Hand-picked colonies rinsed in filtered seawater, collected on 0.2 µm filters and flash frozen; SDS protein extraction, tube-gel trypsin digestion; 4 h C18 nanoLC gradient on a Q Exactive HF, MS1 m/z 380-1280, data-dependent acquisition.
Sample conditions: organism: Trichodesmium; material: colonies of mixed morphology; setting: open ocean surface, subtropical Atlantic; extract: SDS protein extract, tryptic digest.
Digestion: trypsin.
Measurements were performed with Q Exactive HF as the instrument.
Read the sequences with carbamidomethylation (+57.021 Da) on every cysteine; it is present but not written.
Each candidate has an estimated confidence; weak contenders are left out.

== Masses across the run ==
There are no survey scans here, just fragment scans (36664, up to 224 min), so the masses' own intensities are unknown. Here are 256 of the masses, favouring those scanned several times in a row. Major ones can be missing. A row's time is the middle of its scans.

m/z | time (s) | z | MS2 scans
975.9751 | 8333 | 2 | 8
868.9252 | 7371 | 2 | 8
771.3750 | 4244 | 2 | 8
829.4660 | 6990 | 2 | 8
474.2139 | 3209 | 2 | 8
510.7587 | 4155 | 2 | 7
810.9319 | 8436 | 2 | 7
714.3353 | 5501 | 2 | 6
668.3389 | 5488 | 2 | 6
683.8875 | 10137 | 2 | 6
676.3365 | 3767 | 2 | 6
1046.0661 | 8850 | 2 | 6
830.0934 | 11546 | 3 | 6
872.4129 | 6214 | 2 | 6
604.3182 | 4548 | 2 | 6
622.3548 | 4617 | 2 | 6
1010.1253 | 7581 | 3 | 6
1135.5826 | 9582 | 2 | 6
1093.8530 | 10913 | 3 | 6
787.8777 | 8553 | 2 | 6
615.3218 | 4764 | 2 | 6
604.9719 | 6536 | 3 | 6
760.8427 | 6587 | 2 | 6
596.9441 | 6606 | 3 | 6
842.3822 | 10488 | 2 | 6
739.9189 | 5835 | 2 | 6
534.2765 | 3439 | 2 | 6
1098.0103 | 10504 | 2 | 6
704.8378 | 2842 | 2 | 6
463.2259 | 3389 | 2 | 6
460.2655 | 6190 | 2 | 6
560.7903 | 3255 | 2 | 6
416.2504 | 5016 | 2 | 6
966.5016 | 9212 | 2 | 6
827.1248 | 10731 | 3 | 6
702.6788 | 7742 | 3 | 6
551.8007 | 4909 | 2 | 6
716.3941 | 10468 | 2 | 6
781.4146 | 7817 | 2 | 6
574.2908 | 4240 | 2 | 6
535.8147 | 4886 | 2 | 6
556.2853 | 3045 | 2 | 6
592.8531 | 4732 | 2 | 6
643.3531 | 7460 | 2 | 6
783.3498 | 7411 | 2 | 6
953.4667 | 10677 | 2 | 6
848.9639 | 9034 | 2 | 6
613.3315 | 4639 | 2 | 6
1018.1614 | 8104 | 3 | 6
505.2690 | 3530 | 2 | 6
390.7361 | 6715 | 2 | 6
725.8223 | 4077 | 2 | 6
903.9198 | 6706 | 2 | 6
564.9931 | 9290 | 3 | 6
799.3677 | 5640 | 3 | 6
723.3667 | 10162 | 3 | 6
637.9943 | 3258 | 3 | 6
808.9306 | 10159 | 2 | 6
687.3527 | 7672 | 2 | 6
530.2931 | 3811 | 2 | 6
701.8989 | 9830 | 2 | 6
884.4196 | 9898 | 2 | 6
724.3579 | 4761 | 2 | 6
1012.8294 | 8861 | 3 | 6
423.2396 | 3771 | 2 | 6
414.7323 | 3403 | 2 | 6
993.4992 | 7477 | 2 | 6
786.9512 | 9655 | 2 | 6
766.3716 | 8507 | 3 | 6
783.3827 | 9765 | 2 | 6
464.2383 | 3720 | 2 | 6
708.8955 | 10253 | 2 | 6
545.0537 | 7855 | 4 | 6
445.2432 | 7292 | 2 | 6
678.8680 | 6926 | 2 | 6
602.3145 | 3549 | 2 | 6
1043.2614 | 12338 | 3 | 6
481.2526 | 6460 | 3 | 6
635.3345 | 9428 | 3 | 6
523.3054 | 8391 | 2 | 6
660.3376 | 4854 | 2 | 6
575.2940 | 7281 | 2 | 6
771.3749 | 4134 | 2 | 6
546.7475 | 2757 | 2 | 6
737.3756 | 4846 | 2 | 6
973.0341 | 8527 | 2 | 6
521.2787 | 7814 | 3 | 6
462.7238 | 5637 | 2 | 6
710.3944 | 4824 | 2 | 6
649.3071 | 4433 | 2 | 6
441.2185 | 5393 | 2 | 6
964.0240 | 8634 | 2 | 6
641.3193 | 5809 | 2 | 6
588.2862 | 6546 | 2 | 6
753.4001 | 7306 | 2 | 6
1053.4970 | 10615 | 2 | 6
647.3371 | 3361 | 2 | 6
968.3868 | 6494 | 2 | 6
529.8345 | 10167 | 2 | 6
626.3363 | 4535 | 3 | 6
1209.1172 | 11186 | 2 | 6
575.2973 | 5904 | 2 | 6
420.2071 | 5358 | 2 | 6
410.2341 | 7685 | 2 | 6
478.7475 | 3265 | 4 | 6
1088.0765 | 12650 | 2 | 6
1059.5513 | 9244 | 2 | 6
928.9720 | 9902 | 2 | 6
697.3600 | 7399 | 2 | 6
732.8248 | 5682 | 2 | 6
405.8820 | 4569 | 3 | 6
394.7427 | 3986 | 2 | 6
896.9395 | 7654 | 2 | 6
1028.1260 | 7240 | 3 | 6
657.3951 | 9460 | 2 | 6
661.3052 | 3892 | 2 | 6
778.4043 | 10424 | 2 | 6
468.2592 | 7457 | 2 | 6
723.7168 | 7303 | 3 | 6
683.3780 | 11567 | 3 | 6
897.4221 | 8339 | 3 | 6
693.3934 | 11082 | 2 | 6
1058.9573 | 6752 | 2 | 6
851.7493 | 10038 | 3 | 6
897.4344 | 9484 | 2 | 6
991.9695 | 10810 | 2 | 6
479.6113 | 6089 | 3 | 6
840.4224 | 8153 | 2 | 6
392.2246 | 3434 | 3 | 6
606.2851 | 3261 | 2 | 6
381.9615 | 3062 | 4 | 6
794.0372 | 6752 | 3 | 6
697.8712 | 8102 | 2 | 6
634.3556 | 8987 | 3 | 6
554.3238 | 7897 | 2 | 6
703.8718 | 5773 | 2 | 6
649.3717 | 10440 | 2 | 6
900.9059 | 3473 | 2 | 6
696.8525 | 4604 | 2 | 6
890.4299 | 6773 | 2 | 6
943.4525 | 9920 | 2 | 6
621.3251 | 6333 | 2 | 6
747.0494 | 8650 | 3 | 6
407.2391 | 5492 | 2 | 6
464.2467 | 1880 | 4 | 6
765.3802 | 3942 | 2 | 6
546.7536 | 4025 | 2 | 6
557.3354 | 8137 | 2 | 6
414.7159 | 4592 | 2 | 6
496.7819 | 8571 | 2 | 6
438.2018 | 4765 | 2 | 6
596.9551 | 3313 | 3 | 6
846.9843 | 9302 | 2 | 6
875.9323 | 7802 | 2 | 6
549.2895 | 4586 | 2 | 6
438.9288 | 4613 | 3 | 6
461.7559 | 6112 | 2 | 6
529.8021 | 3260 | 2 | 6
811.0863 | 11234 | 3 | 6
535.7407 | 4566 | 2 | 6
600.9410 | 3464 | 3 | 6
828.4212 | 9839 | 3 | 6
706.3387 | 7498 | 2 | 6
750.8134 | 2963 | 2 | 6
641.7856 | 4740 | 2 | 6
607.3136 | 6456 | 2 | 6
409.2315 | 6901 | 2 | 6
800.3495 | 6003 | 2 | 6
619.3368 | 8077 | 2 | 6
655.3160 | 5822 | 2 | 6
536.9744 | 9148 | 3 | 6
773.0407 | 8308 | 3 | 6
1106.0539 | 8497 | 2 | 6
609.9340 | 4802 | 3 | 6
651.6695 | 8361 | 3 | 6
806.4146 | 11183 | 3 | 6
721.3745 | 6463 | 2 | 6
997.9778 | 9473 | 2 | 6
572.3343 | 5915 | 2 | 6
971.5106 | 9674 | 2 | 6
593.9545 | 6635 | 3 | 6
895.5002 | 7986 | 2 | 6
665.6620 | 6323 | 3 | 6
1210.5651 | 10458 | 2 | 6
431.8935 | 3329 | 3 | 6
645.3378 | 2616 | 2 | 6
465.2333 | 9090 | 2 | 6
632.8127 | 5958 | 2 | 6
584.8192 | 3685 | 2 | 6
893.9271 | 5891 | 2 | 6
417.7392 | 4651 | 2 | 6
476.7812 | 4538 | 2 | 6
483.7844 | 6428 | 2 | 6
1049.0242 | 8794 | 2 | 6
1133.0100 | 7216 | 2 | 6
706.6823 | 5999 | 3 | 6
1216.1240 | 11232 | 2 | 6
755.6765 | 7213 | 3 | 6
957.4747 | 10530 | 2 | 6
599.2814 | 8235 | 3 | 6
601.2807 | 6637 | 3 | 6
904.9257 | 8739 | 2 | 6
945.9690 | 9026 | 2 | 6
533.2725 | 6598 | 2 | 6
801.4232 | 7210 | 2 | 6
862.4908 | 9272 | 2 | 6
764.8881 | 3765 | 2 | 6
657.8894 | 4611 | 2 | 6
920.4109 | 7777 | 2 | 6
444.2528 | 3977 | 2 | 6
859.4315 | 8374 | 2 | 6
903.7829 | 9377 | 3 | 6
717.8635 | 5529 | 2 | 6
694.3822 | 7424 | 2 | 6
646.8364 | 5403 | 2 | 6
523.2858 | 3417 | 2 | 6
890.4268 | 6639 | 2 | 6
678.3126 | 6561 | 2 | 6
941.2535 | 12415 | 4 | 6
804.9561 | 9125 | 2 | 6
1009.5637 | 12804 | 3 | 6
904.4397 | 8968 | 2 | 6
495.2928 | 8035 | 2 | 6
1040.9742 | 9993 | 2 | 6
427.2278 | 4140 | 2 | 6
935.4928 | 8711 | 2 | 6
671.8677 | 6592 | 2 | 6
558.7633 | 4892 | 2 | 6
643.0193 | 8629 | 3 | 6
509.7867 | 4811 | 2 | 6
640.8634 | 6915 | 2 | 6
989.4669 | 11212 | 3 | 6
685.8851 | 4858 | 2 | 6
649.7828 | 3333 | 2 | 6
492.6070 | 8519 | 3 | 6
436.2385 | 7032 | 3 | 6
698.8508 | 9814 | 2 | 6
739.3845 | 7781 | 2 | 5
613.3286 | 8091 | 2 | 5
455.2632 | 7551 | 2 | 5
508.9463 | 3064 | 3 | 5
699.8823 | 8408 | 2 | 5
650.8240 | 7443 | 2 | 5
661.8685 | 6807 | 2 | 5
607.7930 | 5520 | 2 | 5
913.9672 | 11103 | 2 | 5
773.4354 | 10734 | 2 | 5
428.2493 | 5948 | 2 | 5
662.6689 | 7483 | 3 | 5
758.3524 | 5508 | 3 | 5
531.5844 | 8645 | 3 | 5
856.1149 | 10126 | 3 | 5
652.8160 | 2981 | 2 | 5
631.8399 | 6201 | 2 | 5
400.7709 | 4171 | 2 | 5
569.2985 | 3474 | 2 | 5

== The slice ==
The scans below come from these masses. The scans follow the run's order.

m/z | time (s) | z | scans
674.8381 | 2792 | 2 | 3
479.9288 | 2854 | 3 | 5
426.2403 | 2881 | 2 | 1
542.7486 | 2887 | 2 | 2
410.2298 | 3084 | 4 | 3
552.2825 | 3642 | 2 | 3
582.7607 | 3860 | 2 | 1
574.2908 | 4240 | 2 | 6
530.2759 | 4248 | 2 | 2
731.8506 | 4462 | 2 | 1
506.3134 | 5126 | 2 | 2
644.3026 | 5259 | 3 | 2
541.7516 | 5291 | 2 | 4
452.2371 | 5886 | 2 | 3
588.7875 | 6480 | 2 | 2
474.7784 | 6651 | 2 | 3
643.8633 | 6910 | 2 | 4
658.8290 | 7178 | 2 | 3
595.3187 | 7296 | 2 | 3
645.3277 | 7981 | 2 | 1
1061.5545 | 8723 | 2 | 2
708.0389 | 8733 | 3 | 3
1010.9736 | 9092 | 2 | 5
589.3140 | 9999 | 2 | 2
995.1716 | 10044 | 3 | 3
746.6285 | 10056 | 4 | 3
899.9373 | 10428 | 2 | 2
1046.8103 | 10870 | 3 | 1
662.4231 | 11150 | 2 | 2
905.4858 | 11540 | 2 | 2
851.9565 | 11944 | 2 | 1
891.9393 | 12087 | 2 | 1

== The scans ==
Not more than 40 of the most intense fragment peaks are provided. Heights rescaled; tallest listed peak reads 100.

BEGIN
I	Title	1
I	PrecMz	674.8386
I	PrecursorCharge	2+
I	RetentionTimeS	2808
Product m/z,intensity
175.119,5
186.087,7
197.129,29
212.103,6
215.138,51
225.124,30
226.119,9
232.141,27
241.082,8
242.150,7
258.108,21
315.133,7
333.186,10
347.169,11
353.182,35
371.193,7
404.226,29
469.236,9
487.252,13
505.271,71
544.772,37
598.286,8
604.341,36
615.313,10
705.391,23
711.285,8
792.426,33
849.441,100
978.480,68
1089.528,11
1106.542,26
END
Rank 1: EIQEGSTVTATGR
How sure: 99%
Runners-up: nothing close
Identified fragments: y1 +R (175.119), y2 +G (232.141), y3 +T (333.186), y4 +A (404.226), y5 +T (505.271), y6 +V (604.341), y7 +T (705.391), y8 +S (792.426), y9 +G (849.441), y10 +E (978.480), y11 +Q (1106.542), b3 +EIQ (371.193), y11-NH3 (1089.528), y11-H2O++ (544.772), b2-H2O (225.124), b3-H2O (353.182), a2 (215.138), internal IQ (242.150), internal QE (258.108)

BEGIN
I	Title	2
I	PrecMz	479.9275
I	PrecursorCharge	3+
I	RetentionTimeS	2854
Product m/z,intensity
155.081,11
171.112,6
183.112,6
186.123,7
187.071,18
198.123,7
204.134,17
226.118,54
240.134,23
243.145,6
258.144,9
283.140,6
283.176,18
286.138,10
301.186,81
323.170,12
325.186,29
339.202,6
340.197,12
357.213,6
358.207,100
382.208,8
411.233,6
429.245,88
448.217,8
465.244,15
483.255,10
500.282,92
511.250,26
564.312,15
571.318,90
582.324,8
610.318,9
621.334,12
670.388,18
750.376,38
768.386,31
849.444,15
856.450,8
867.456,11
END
Rank 1: EKPQVGEVAAAGPGK
How sure: 99%
Runners-up: nothing close
Identified fragments: y2 +GK (204.134), y3 +P (301.186), y4 +G (358.207), y5 +A (429.245), y6 +A (500.282), y7 +A (571.318), y8 +V (670.388), y10 +GE (856.450), b2 +EK (258.144), b4 +PQ (483.255), b5 +V (582.324), b7 +GE (768.386), b8 +V (867.456), y2-H2O (186.123), y3-H2O (283.176), y4-H2O (340.197), b2-H2O (240.134), b4-H2O (465.244), b5-H2O (564.312), b6-H2O (621.334), b7-H2O (750.376), b8-H2O (849.444), internal GP (155.081), internal VA (171.112), internal GE (187.071), internal PQ-CO (198.123), internal PQ (226.118), internal AGPG (283.140), internal VGE (286.138), internal PQV (325.186), internal PQVG (382.208), internal PQVGE (511.250), internal PQVGEV (610.318)

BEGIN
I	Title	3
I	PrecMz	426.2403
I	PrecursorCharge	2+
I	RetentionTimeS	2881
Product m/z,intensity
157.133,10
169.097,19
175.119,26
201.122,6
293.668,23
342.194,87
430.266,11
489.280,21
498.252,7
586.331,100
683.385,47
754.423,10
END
Rank 1: PAPPSLNR
How sure: 50%
Runners-up: PAPPSINR (50%)
Mass alone cannot separate the I and L versions.
Identified fragments, taking the likeliest candidate: y1 +R (175.119), y4 +SLN (489.280), y5 +P (586.331), y5++ (293.668), y6 +P (683.385), y6++ (342.194), y7 +A (754.423), b2 +PA (169.097), internal SL (201.122)

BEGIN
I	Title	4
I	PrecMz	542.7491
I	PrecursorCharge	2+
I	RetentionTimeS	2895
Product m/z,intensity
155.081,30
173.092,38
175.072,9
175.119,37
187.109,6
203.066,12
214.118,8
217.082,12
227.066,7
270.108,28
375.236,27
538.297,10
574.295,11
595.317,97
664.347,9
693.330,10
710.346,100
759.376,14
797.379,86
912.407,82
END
Rank 1: ATDSN[Deamidated]GYSIR
How sure: 99%
Runners-up: nothing close
Identified fragments: y1 +R (175.119), y3 +SI (375.236), y4 +Y (538.297), y5 +G (595.317), y6 +N[Deamidated] (710.346), y7 +S (797.379), y8 +D (912.407), b2 +AT (173.092), b2-H2O (155.081), b3-H2O (270.108), internal DS-CO (175.072), internal DS (203.066), internal TD (217.082)

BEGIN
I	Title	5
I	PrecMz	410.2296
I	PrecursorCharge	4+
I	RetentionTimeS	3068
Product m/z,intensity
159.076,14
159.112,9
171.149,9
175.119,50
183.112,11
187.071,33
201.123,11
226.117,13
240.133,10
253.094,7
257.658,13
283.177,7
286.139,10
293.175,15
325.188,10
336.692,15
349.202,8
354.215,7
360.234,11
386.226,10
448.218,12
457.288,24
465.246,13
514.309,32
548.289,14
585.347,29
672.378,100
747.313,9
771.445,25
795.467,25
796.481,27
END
Rank 1: EKPQVGEVVSAGPGKR
How sure: 90%
Runners-up: nothing close
Identified fragments: y1 +R (175.119), y3 +GK (360.234), y4 +P (457.288), y5 +G (514.309), y5++ (257.658), y6 +A (585.347), y6++ (293.175), y7 +S (672.378), y7++ (336.692), y8 +V (771.445), y8++ (386.226), b2-H2O (240.133), b4-H2O (465.246), internal SA (159.076), internal GE (187.071), internal PQ (226.117), internal PGK (283.177), internal VGE (286.139), internal PQV (325.188), internal KPQ (354.215)

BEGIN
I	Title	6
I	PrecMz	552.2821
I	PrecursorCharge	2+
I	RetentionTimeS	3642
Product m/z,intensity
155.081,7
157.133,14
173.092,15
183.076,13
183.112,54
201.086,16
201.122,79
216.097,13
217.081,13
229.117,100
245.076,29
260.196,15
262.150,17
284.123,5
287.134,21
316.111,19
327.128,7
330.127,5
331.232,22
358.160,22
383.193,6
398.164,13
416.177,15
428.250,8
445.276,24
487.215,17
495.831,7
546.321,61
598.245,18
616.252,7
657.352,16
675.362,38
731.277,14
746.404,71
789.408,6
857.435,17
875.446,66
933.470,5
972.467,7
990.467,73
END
Rank 1: LDEAETNALK
How sure: 99%
Runners-up: nothing close
Identified fragments: y2 +LK (260.196), y3 +A (331.232), y4 +N (445.276), y5 +T (546.321), y6 +E (675.362), y7 +A (746.404), y8 +E (875.446), y9 +D (990.467), b2 +LD (229.117), b3 +E (358.160), y4-NH3 (428.250), y6-H2O (657.352), y8-H2O (857.435), y9-H2O (972.467), a2 (201.122), internal EA-CO (173.092), internal EA-H2O (183.076), internal EA (201.086), internal TN (216.097), internal DE-CO (217.081), internal DE (245.076), internal TNA (287.134), internal DEA (316.111), internal EAE (330.127), internal AETN (416.177)

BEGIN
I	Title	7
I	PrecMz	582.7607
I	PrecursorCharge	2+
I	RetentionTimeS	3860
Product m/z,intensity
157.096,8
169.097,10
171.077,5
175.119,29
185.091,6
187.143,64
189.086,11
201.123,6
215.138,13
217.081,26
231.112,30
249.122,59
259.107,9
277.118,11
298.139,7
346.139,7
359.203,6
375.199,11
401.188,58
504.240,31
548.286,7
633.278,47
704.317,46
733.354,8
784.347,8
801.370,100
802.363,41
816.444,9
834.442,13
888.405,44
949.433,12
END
Rank 1: EFSPAEEAER
How sure: 99%
Runners-up: nothing close
Identified fragments: y1 +R (175.119), y3 +AE (375.199), y4 +E (504.240), y5 +E (633.278), y6 +A (704.317), y7 +P (801.370), y7++ (401.188), y8 +S (888.405), b2 +EF (277.118), y7-NH3 (784.347), b2-H2O (259.107), b3-H2O (346.139), a2 (249.122), internal SP-CO (157.096), internal PA (169.097), internal SP (185.091), internal PAE (298.139)

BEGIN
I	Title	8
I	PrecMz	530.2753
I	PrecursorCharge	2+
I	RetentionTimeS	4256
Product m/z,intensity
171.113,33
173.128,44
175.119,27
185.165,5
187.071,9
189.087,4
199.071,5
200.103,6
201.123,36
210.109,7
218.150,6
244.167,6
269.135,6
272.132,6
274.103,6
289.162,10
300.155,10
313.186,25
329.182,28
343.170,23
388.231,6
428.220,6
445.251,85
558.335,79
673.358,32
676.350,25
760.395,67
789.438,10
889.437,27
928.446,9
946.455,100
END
Rank 1: LGESDLGVNR
How sure: 99%
Runners-up: nothing close
Identified fragments: y1 +R (175.119), y2 +N (289.162), y3 +V (388.231), y4 +G (445.251), y5 +L (558.335), y6 +D (673.358), y7 +S (760.395), y8 +E (889.437), y9 +G (946.455), b2 +LG (171.113), b3 +E (300.155), y2-NH3 (272.132), y4-NH3 (428.220), y9-H2O (928.446), internal GE (187.071), internal GES (274.103)

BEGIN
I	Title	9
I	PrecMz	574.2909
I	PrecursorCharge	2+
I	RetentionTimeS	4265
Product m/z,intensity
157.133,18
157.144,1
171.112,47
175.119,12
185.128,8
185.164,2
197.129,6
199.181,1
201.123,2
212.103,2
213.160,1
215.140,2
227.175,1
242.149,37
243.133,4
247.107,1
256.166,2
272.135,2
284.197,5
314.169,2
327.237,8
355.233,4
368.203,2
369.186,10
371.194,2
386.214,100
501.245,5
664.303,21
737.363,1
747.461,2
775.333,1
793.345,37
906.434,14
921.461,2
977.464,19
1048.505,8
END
Rank 1: VAAIEYDPNR
How sure: 99%
Runners-up: nothing close
Identified fragments: y1 +R (175.119), y3 +PN (386.214), y4 +D (501.245), y5 +Y (664.303), y6 +E (793.345), y7 +I (906.434), y8 +A (977.464), y9 +A (1048.505), b2 +VA (171.112), b3 +A (242.149), b4 +I (355.233), y2-NH3 (272.135), y3-H2O (368.203), y3-NH3 (369.186), y6-H2O (775.333), a4 (327.237), internal AI-CO (157.133), internal AI (185.128), internal PN (212.103), internal IE-CO (215.140), internal IE (243.133), internal AAI (256.166), internal AIE (314.169)

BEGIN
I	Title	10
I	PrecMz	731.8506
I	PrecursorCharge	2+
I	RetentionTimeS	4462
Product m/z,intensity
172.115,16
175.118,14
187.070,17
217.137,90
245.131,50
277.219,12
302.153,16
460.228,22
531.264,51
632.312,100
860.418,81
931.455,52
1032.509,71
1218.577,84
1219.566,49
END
Rank 1: MLGETAEVTAGGGGGR
How sure: 99%
Runners-up: nothing close
Identified fragments: y1 +R (175.118), y6 (460.228), y7 +A (531.264), y8 +T (632.312), y10 +EV (860.418), y11 +A (931.455), y12 +T (1032.509), y14 +GE (1218.577), b2 +ML (245.131), b3 +G (302.153), a2 (217.137), internal GE (187.070)

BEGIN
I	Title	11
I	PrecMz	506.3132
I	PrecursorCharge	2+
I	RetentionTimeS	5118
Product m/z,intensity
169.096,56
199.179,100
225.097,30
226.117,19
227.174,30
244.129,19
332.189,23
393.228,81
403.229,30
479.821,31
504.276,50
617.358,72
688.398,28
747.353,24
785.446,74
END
Rank 1: ILPAITAANK
How sure: 99%
Runners-up: nothing close
Identified fragments: y3 +ANK (332.189), y4 +A (403.229), y5 +T (504.276), y6 +I (617.358), y7 +A (688.398), y8 +P (785.446), y8++ (393.228), b2 +IL (227.174), y2-NH3 (244.129), a2 (199.179), internal PA (169.096)

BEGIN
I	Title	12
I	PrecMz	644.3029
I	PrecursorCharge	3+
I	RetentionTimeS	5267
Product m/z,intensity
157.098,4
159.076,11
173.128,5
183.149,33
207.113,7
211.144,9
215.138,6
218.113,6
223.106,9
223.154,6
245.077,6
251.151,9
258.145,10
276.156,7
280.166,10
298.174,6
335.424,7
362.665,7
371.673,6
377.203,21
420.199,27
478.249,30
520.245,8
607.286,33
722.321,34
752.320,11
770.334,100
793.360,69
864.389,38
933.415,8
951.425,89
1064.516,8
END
Rank 1: no reliable match

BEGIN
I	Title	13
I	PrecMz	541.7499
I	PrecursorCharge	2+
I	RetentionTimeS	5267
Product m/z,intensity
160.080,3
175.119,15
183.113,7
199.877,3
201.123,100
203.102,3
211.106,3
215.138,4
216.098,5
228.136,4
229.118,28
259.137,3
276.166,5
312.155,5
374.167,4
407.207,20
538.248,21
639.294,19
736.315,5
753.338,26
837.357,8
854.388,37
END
Rank 1: DLTNTMMTR
How sure: 99%
Runners-up: nothing close
Identified fragments: y1 +R (175.119), y2 +T (276.166), y3 +M (407.207), y4 +M (538.248), y5 +T (639.294), y6 +N (753.338), y7 +T (854.388), b2 +DL (229.118), y2-NH3 (259.137), y6-NH3 (736.315), y7-NH3 (837.357), b2-H2O (211.106), b3-H2O (312.155), a2 (201.123), internal LT (215.138), internal TN (216.098)

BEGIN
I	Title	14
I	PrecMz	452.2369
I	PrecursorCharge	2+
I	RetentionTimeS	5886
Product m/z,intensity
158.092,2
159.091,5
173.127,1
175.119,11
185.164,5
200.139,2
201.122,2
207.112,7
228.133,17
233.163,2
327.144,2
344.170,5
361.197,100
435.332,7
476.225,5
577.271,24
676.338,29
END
Rank 1: NIVSEWR
How sure: 50%
Runners-up: NLVSEWR (50%)
Mass alone cannot separate the I and L versions.
Identified fragments, taking the likeliest candidate: y1 +R (175.119), y2 +W (361.197), y4 +SE (577.271), y5 +V (676.338), b2 +NI (228.133), y1-NH3 (158.092), y2-NH3 (344.170), a2 (200.139), immonium W (159.091)

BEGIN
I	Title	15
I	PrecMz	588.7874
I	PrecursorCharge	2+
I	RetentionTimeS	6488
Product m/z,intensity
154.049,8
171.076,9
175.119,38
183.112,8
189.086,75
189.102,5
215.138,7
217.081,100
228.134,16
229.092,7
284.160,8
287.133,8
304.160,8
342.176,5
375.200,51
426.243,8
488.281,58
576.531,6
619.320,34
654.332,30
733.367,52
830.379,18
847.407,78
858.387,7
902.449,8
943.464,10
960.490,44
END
Rank 1: SELNNMLAER
How sure: 99%
Runners-up: nothing close
Identified fragments: y1 +R (175.119), y2 +E (304.160), y3 +A (375.200), y4 +L (488.281), y5 +M (619.320), y6 +N (733.367), y7 +N (847.407), y8 +L (960.490), b2 +SE (217.081), y2-NH3 (287.133), y7-NH3 (830.379), y8-NH3 (943.464), a2 (189.086), internal LN (228.134), internal NN (229.092), internal LNN (342.176)

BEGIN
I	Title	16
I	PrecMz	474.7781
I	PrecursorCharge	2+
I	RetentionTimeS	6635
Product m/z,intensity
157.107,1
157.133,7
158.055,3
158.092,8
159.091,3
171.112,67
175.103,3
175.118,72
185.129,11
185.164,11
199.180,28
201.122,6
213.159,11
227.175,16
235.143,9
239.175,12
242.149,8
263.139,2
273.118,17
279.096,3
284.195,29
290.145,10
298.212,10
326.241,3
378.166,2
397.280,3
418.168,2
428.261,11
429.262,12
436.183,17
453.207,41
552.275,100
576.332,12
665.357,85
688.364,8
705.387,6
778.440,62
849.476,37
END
Rank 1: LGLLYVDR
How sure: 75%
Runners-up: LGLLVYDR (5%); other (20%)
Two adjacent residues could be the other way round.
Identified fragments, taking the likeliest candidate: y1 +R (175.118), y2 +D (290.145), y4 +YV (552.275), y5 +L (665.357), y6 +L (778.440), b2 +LG (171.112), b3 +L (284.195), b4 +L (397.280), y1-H2O (157.107), y1-NH3 (158.092), y2-NH3 (273.118), internal LL-CO (199.180), internal LL (227.175), internal YV-CO (235.143), internal YV (263.139), internal YVD (378.166)

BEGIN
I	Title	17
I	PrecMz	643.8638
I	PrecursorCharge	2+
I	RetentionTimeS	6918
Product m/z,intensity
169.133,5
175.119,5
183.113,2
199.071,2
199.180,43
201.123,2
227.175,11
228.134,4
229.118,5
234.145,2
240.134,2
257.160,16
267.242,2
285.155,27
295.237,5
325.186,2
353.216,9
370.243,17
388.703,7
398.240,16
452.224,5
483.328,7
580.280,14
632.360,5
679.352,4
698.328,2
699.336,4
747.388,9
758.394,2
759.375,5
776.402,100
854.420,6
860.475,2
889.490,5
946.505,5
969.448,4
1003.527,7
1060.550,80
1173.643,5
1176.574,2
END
Rank 1: IIGGGLPVGAYGGR
How sure: 99%
Runners-up: nothing close
Identified fragments: y1 +R (175.119), y4 +YGG (452.224), y6 +GA (580.280), y7 +V (679.352), y8 +P (776.402), y8++ (388.703), y9 +L (889.490), y10 +G (946.505), y11 +G (1003.527), y12 +G (1060.550), y13 +I (1173.643), b2 +II (227.175), b5 +GGG (398.240), y8-NH3 (759.375), a2 (199.180), a5 (370.243), internal IGG (228.134), internal IGGG (285.155), internal GGLP (325.186)

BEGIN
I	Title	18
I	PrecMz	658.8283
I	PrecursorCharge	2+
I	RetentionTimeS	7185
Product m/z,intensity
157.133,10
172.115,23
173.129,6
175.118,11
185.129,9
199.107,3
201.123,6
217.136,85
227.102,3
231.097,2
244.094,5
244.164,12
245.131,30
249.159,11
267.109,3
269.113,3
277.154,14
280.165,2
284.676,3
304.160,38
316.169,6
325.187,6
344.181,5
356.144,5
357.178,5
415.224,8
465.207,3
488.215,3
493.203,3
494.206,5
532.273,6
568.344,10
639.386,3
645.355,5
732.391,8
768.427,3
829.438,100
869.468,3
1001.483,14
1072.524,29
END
Rank 1: MLAGDPSILDER
How sure: 99%
Runners-up: nothing close
Identified fragments: y1 +R (175.118), y2 +E (304.160), y4 +LD (532.273), y5 +I (645.355), y6 +S (732.391), y7 +P (829.438), y7++ (415.224), y9 +GD (1001.483), y10 +A (1072.524), b2 +ML (245.131), b3 +A (316.169), b5 +GD (488.215), a2 (217.136), internal LA-CO (157.133), internal SI-CO (173.129), internal LA (185.129), internal SI (201.123), internal AGD (244.094), internal LAGD (357.178)

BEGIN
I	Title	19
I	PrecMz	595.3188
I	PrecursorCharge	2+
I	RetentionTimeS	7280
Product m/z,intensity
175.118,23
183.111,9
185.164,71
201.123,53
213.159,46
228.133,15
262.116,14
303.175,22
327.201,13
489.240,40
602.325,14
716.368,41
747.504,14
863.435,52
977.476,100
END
Rank 1: VLNFNLGEQR
How sure: 99%
Runners-up: nothing close
Identified fragments: y1 +R (175.118), y2 +Q (303.175), y4 +GE (489.240), y5 +L (602.325), y6 +N (716.368), y7 +F (863.435), y8 +N (977.476), b2 +VL (213.159), b3 +N (327.201), a2 (185.164), internal LN (228.133), internal NF (262.116)

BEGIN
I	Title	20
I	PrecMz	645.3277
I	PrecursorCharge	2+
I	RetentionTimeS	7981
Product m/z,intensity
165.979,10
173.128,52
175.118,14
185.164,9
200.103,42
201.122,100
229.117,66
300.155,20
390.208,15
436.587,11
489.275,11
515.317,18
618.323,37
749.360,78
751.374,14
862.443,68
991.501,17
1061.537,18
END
Rank 1: DIAQLMEVSQR
How sure: 99%
Runners-up: nothing close
Identified fragments: y1 +R (175.118), y3 +SQ (390.208), y4 +V (489.275), y5 +E (618.323), y6 +M (749.360), y7 +L (862.443), y9 +AQ (1061.537), b2 +DI (229.117), b3 +A (300.155), a2 (201.122), internal AQ (200.103)

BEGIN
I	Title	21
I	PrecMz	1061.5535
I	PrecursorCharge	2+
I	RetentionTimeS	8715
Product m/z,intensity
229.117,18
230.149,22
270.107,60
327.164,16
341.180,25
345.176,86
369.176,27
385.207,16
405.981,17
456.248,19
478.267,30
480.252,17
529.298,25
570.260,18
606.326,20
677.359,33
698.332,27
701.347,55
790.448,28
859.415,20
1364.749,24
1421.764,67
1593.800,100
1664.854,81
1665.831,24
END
Rank 1: TKDIAGDGTTTATVLAQSMIK
How sure: 99%
Runners-up: nothing close
Identified fragments: y4 (478.267), y5 +Q (606.326), y6 +A (677.359), y7 +L (790.448), y13 (1364.749), y14 +G (1421.764), y16 +GD (1593.800), y17 +A (1664.854), b2 +TK (230.149), b3 +D (345.176), b5 +IA (529.298), b7 +GD (701.347), b9 +GT (859.415), b3-H2O (327.164), internal DI (229.117)

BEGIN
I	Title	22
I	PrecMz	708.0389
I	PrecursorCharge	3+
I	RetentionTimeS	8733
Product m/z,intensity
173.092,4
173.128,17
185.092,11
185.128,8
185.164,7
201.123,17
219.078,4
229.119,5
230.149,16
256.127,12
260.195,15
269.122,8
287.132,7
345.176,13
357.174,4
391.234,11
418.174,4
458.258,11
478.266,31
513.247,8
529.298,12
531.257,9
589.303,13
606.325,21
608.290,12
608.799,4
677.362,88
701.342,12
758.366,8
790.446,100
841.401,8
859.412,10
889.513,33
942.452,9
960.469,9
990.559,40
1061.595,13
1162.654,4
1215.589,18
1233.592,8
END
The same neutral mass as scan 21, at another charge and at about the same time. Recurring here: that scan's b3, b5, b7, b9, y4, y5, y6 and y7.
Rank 1: TKDIAGDGTTTATVLAQSMIK
How sure: 99%
Runners-up: nothing close
Identified fragments: y2 +IK (260.195), y3 +M (391.234), y4 +S (478.266), y5 +Q (606.325), y6 +A (677.362), y7 +L (790.446), y8 +V (889.513), y9 +T (990.559), y10 +A (1061.595), y11 +T (1162.654), b2 +TK (230.149), b3 +D (345.176), b3++ (173.092), b4 +I (458.258), b5 +A (529.298), b7 +GD (701.342), b8 +G (758.366), b9 +T (859.412), b11++ +TT (531.257), b13 +AT (1233.592), y5-NH3 (589.303), b9-H2O (841.401), b10-H2O (942.452), b13-H2O (1215.589), b13-H2O++ (608.290), internal TV-CO (173.128), internal IA (185.128), internal TV (201.123), internal SM (219.078), internal DI (229.119), internal AQS-H2O (269.122), internal AQS (287.132), internal DIAG (357.174), internal AQSM (418.174)

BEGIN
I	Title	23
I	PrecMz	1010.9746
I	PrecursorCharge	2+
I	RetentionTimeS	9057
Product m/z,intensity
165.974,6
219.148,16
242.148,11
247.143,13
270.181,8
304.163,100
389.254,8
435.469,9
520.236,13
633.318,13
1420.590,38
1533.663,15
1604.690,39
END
Rank 1: unknown

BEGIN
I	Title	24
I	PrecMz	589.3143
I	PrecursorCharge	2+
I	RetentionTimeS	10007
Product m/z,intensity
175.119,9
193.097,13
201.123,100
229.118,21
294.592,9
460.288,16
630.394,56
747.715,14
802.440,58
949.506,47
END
Rank 1: DLFGDGLALTR
How sure: 99%
Runners-up: nothing close
Identified fragments: y1 +R (175.119), y4 +ALT (460.288), y6 +GL (630.394), y8 +GD (802.440), y9 +F (949.506), b2 +DL (229.118), a2 (201.123)

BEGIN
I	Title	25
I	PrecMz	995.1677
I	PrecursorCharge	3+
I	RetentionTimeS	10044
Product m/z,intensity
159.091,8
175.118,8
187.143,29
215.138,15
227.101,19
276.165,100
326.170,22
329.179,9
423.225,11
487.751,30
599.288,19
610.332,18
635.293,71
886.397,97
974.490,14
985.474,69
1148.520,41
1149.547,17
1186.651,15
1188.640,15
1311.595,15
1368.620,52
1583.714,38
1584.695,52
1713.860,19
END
Rank 1: LTPEVVAHVNQLVSQGYYVGTEHADTR
How sure: 90%
Runners-up: nothing close
Identified fragments: y1 +R (175.118), y2 +T (276.165), y5 +HAD (599.288), y8 +GTE (886.397), y9 +V (985.474), y10 +Y (1148.520), y11 +Y (1311.595), y12 +G (1368.620), y14 +SQ (1583.714), b2 +LT (215.138), b11 (1188.640), b4-H2O (423.225), a2 (187.143), internal PE (227.101), internal PEV (326.170)

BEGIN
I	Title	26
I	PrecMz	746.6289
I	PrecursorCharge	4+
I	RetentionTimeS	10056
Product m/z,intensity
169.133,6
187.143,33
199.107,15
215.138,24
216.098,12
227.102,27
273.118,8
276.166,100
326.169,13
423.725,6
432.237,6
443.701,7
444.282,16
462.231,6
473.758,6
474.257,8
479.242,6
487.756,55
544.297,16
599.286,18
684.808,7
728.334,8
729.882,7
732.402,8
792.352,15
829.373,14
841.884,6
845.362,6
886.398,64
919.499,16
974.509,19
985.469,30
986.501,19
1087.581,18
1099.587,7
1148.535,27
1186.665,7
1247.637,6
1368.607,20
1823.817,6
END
The same neutral mass as scan 25, in a different charge state and at about the same time. Shared peaks include scan 25's b2, y2, y5, y8, y9, y10 and y12.
Rank 1: LTPEVVAHVNQLVSQGYYVGTEHADTR
How sure: 90%
Runners-up: nothing close
Identified fragments: y2 +TR (276.166), y4 +AD (462.231), y5 +H (599.286), y6 +E (728.334), y7 +T (829.373), y8 +G (886.398), y8++ (443.701), y9 +V (985.469), y10 +Y (1148.535), y12 +GY (1368.607), y12++ (684.808), y14++ +SQ (792.352), y15++ +V (841.884), b2 +LT (215.138), a2 (187.143), internal TP (199.107), internal SQ (216.098), internal PE (227.102), internal SQG (273.118), internal PEV (326.169)

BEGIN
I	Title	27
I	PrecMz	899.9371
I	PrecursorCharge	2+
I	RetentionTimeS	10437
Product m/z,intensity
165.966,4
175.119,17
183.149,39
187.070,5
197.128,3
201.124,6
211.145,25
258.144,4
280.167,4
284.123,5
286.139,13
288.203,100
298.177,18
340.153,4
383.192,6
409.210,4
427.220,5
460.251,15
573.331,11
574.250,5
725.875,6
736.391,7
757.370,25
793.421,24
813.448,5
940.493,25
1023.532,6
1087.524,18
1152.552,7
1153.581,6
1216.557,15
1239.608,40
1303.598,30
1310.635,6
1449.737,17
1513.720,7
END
Rank 1: ADVPLSEM[Oxidation]FGYIGDLR
How sure: 99%
Runners-up: nothing close
Identified fragments: y1 +R (175.119), y2 +L (288.203), y4 +GD (460.251), y5 +I (573.331), y6 +Y (736.391), y7 +G (793.421), y8 +F (940.493), y9 +M[Oxidation] (1087.524), y10 +E (1216.557), y11 +S (1303.598), y13 +PL (1513.720), y13++ (757.370), b2 +AD (187.070), b3 +V (286.139), b4 +P (383.192), y13-CH4SO (1449.737), a3 (258.144), internal PL-CO (183.149), internal VP (197.128), internal LS (201.124), internal PL (211.145), internal PLS-H2O (280.167), internal PLS (298.177), internal PLSE (427.220), internal PLSEM[Oxidation] (574.250)

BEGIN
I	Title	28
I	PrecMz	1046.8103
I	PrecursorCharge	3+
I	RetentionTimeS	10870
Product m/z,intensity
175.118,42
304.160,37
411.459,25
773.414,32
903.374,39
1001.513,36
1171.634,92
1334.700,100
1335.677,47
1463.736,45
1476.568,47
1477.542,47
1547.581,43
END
Rank 1: DTDRDYYMSAEEAKEYGLIDQVIEER
How sure: 90%
Runners-up: nothing close
Identified fragments: y1 +R (175.118), y2 +E (304.160), y6 (773.414), y8 +ID (1001.513), y10 +GL (1171.634), y11 +Y (1334.700), y12 +E (1463.736), b12 (1476.568), b13 +A (1547.581)

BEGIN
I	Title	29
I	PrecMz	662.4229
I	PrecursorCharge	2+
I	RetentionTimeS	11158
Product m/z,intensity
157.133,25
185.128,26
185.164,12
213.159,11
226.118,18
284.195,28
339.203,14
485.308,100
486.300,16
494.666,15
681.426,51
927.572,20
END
Rank 1: AIVIFVPVPQLK
How sure: 90%
Runners-up: nothing close
Identified fragments: y4 (485.308), y6 +PV (681.426), y8 +FV (927.572), b2 +AI (185.128), b3 +V (284.195), a2 (157.133), internal IV-CO (185.164), internal IV (213.159), internal PQ (226.118), internal PQL (339.203)

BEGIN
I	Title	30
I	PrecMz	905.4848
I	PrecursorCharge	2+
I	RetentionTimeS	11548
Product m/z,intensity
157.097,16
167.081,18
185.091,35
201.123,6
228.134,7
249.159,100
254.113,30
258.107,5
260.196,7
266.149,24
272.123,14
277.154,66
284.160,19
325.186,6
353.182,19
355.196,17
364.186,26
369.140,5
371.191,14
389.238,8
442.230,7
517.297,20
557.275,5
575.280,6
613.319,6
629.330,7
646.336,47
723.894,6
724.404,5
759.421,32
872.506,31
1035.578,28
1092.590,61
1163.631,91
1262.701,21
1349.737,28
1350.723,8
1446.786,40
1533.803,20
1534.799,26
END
Rank 1: YLSPSVAGYLIEQELK
How sure: 99%
Runners-up: nothing close
Identified fragments: y2 +LK (260.196), y3 +E (389.238), y4 +Q (517.297), y5 +E (646.336), y6 +I (759.421), y7 +L (872.506), y8 +Y (1035.578), y9 +G (1092.590), y10 +A (1163.631), y11 +V (1262.701), y12 +S (1349.737), y13 +P (1446.786), y13++ (723.894), y14 +S (1533.803), b2 +YL (277.154), b3 +S (364.186), b6-H2O (629.330), a2 (249.159), internal SP-CO (157.097), internal SP-H2O (167.081), internal SP (185.091), internal LS (201.123), internal VAG (228.134), internal SPS-H2O (254.113), internal EQ (258.107), internal PSV-H2O (266.149), internal SPS (272.123), internal PSV (284.160), internal IEQ-H2O (353.182), internal PSVA (355.196), internal IEQ (371.191), internal PSVAGY (575.280), y14 isotope (1534.799)

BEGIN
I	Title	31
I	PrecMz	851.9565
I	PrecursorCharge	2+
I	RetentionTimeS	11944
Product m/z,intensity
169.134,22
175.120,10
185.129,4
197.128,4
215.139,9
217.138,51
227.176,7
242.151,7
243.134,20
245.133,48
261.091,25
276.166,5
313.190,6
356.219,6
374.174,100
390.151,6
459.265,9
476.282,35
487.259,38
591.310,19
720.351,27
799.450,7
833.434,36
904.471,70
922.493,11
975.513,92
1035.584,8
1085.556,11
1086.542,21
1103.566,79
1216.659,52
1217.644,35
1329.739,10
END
Rank 1: VME[Methyl]LLQAAIEDTVSR[Methyl]
How sure: 25%
Runners-up: VME[Methyl]LLQAAIED[Methyl]TVSR (15%); other (60%)
Localization is not certain.
Identified fragments, taking the likeliest candidate: y2 +SR[Methyl] (276.166), y4 +TV (476.282), y5 +D (591.310), y6 +E (720.351), y7 +I (833.434), y8 +A (904.471), y9 +A (975.513), y10 +Q (1103.566), y11 +L (1216.659), y12 +L (1329.739), b3 +VME[Methyl] (374.174), b4 +L (487.259), y10-H2O (1085.556), y10-NH3 (1086.542), a4 (459.265), internal AI (185.129), internal IE-CO (215.139), internal LL (227.176), internal LQ (242.151), internal IE (243.134)

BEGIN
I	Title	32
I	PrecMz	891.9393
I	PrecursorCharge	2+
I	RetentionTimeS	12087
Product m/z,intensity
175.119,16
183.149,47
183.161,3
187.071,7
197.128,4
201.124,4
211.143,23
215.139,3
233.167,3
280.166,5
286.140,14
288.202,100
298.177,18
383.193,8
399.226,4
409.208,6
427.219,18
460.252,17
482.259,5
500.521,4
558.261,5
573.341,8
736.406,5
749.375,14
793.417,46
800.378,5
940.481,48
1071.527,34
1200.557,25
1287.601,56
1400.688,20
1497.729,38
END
Against scan 27, the neutral mass is about 16.00 Da lighter. Shared peaks include that scan's b4, y1, y2, y4, y5, y6, y7 and y8. Moved by the same mass, divided by the ion's charge: that scan's y9 to 1071.527, y10 to 1200.557, y11 to 1287.601, y13 to 1497.729, y13++ to 749.375.
Rank 1: ADVPLSEMFGYIGDLR
How sure: 99%
Runners-up: nothing close
Identified fragments: y1 +R (175.119), y2 +L (288.202), y4 +GD (460.252), y5 +I (573.341), y6 +Y (736.406), y7 +G (793.417), y8 +F (940.481), y9 +M (1071.527), y10 +E (1200.557), y11 +S (1287.601), y12 +L (1400.688), y13 +P (1497.729), y13++ (749.375), b2 +AD (187.071), b3 +V (286.140), b4 +P (383.193), internal PL-CO (183.149), internal VP (197.128), internal LS (201.124), internal PL (211.143), internal PLS-H2O (280.166), internal PLS (298.177), internal IGDL (399.226), internal PLSE (427.219), internal PLSEM (558.261)

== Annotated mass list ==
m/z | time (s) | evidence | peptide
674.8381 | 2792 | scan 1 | EIQEGSTVTATGR
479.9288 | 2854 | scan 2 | EKPQVGEVAAAGPGK
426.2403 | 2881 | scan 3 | PAPPSLNR (I or L uncertain)
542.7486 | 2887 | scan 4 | ATDSN[Deamidated]GYSIR
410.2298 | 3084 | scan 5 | EKPQVGEVVSAGPGKR
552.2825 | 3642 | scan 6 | LDEAETNALK
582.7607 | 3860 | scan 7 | EFSPAEEAER
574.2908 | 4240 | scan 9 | VAAIEYDPNR
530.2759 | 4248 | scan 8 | LGESDLGVNR
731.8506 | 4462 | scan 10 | MLGETAEVTAGGGGGR
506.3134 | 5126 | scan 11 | ILPAITAANK
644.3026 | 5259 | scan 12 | no label
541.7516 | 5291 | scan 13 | DLTNTMMTR
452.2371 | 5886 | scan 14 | NIVSEWR (I or L uncertain)
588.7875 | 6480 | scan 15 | SELNNMLAER
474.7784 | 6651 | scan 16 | LGLLYVDR (uncertain)
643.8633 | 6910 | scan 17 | IIGGGLPVGAYGGR
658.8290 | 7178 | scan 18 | MLAGDPSILDER
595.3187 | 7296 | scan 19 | VLNFNLGEQR
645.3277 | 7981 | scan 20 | DIAQLMEVSQR
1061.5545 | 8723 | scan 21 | TKDIAGDGTTTATVLAQSMIK
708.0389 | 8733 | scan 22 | TKDIAGDGTTTATVLAQSMIK
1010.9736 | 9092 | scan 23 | no label
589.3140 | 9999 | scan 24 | DLFGDGLALTR
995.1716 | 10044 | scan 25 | LTPEVVAHVNQLVSQGYYVGTEHADTR
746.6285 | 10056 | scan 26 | LTPEVVAHVNQLVSQGYYVGTEHADTR
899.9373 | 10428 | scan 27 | ADVPLSEM[Oxidation]FGYIGDLR
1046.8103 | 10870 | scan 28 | DTDRDYYMSAEEAKEYGLIDQVIEER
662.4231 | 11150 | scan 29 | AIVIFVPVPQLK
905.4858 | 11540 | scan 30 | YLSPSVAGYLIEQELK
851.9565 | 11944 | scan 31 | VME[Methyl]LLQAAIEDTVSR[Methyl] (only a guess)
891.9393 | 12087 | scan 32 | ADVPLSEMFGYIGDLR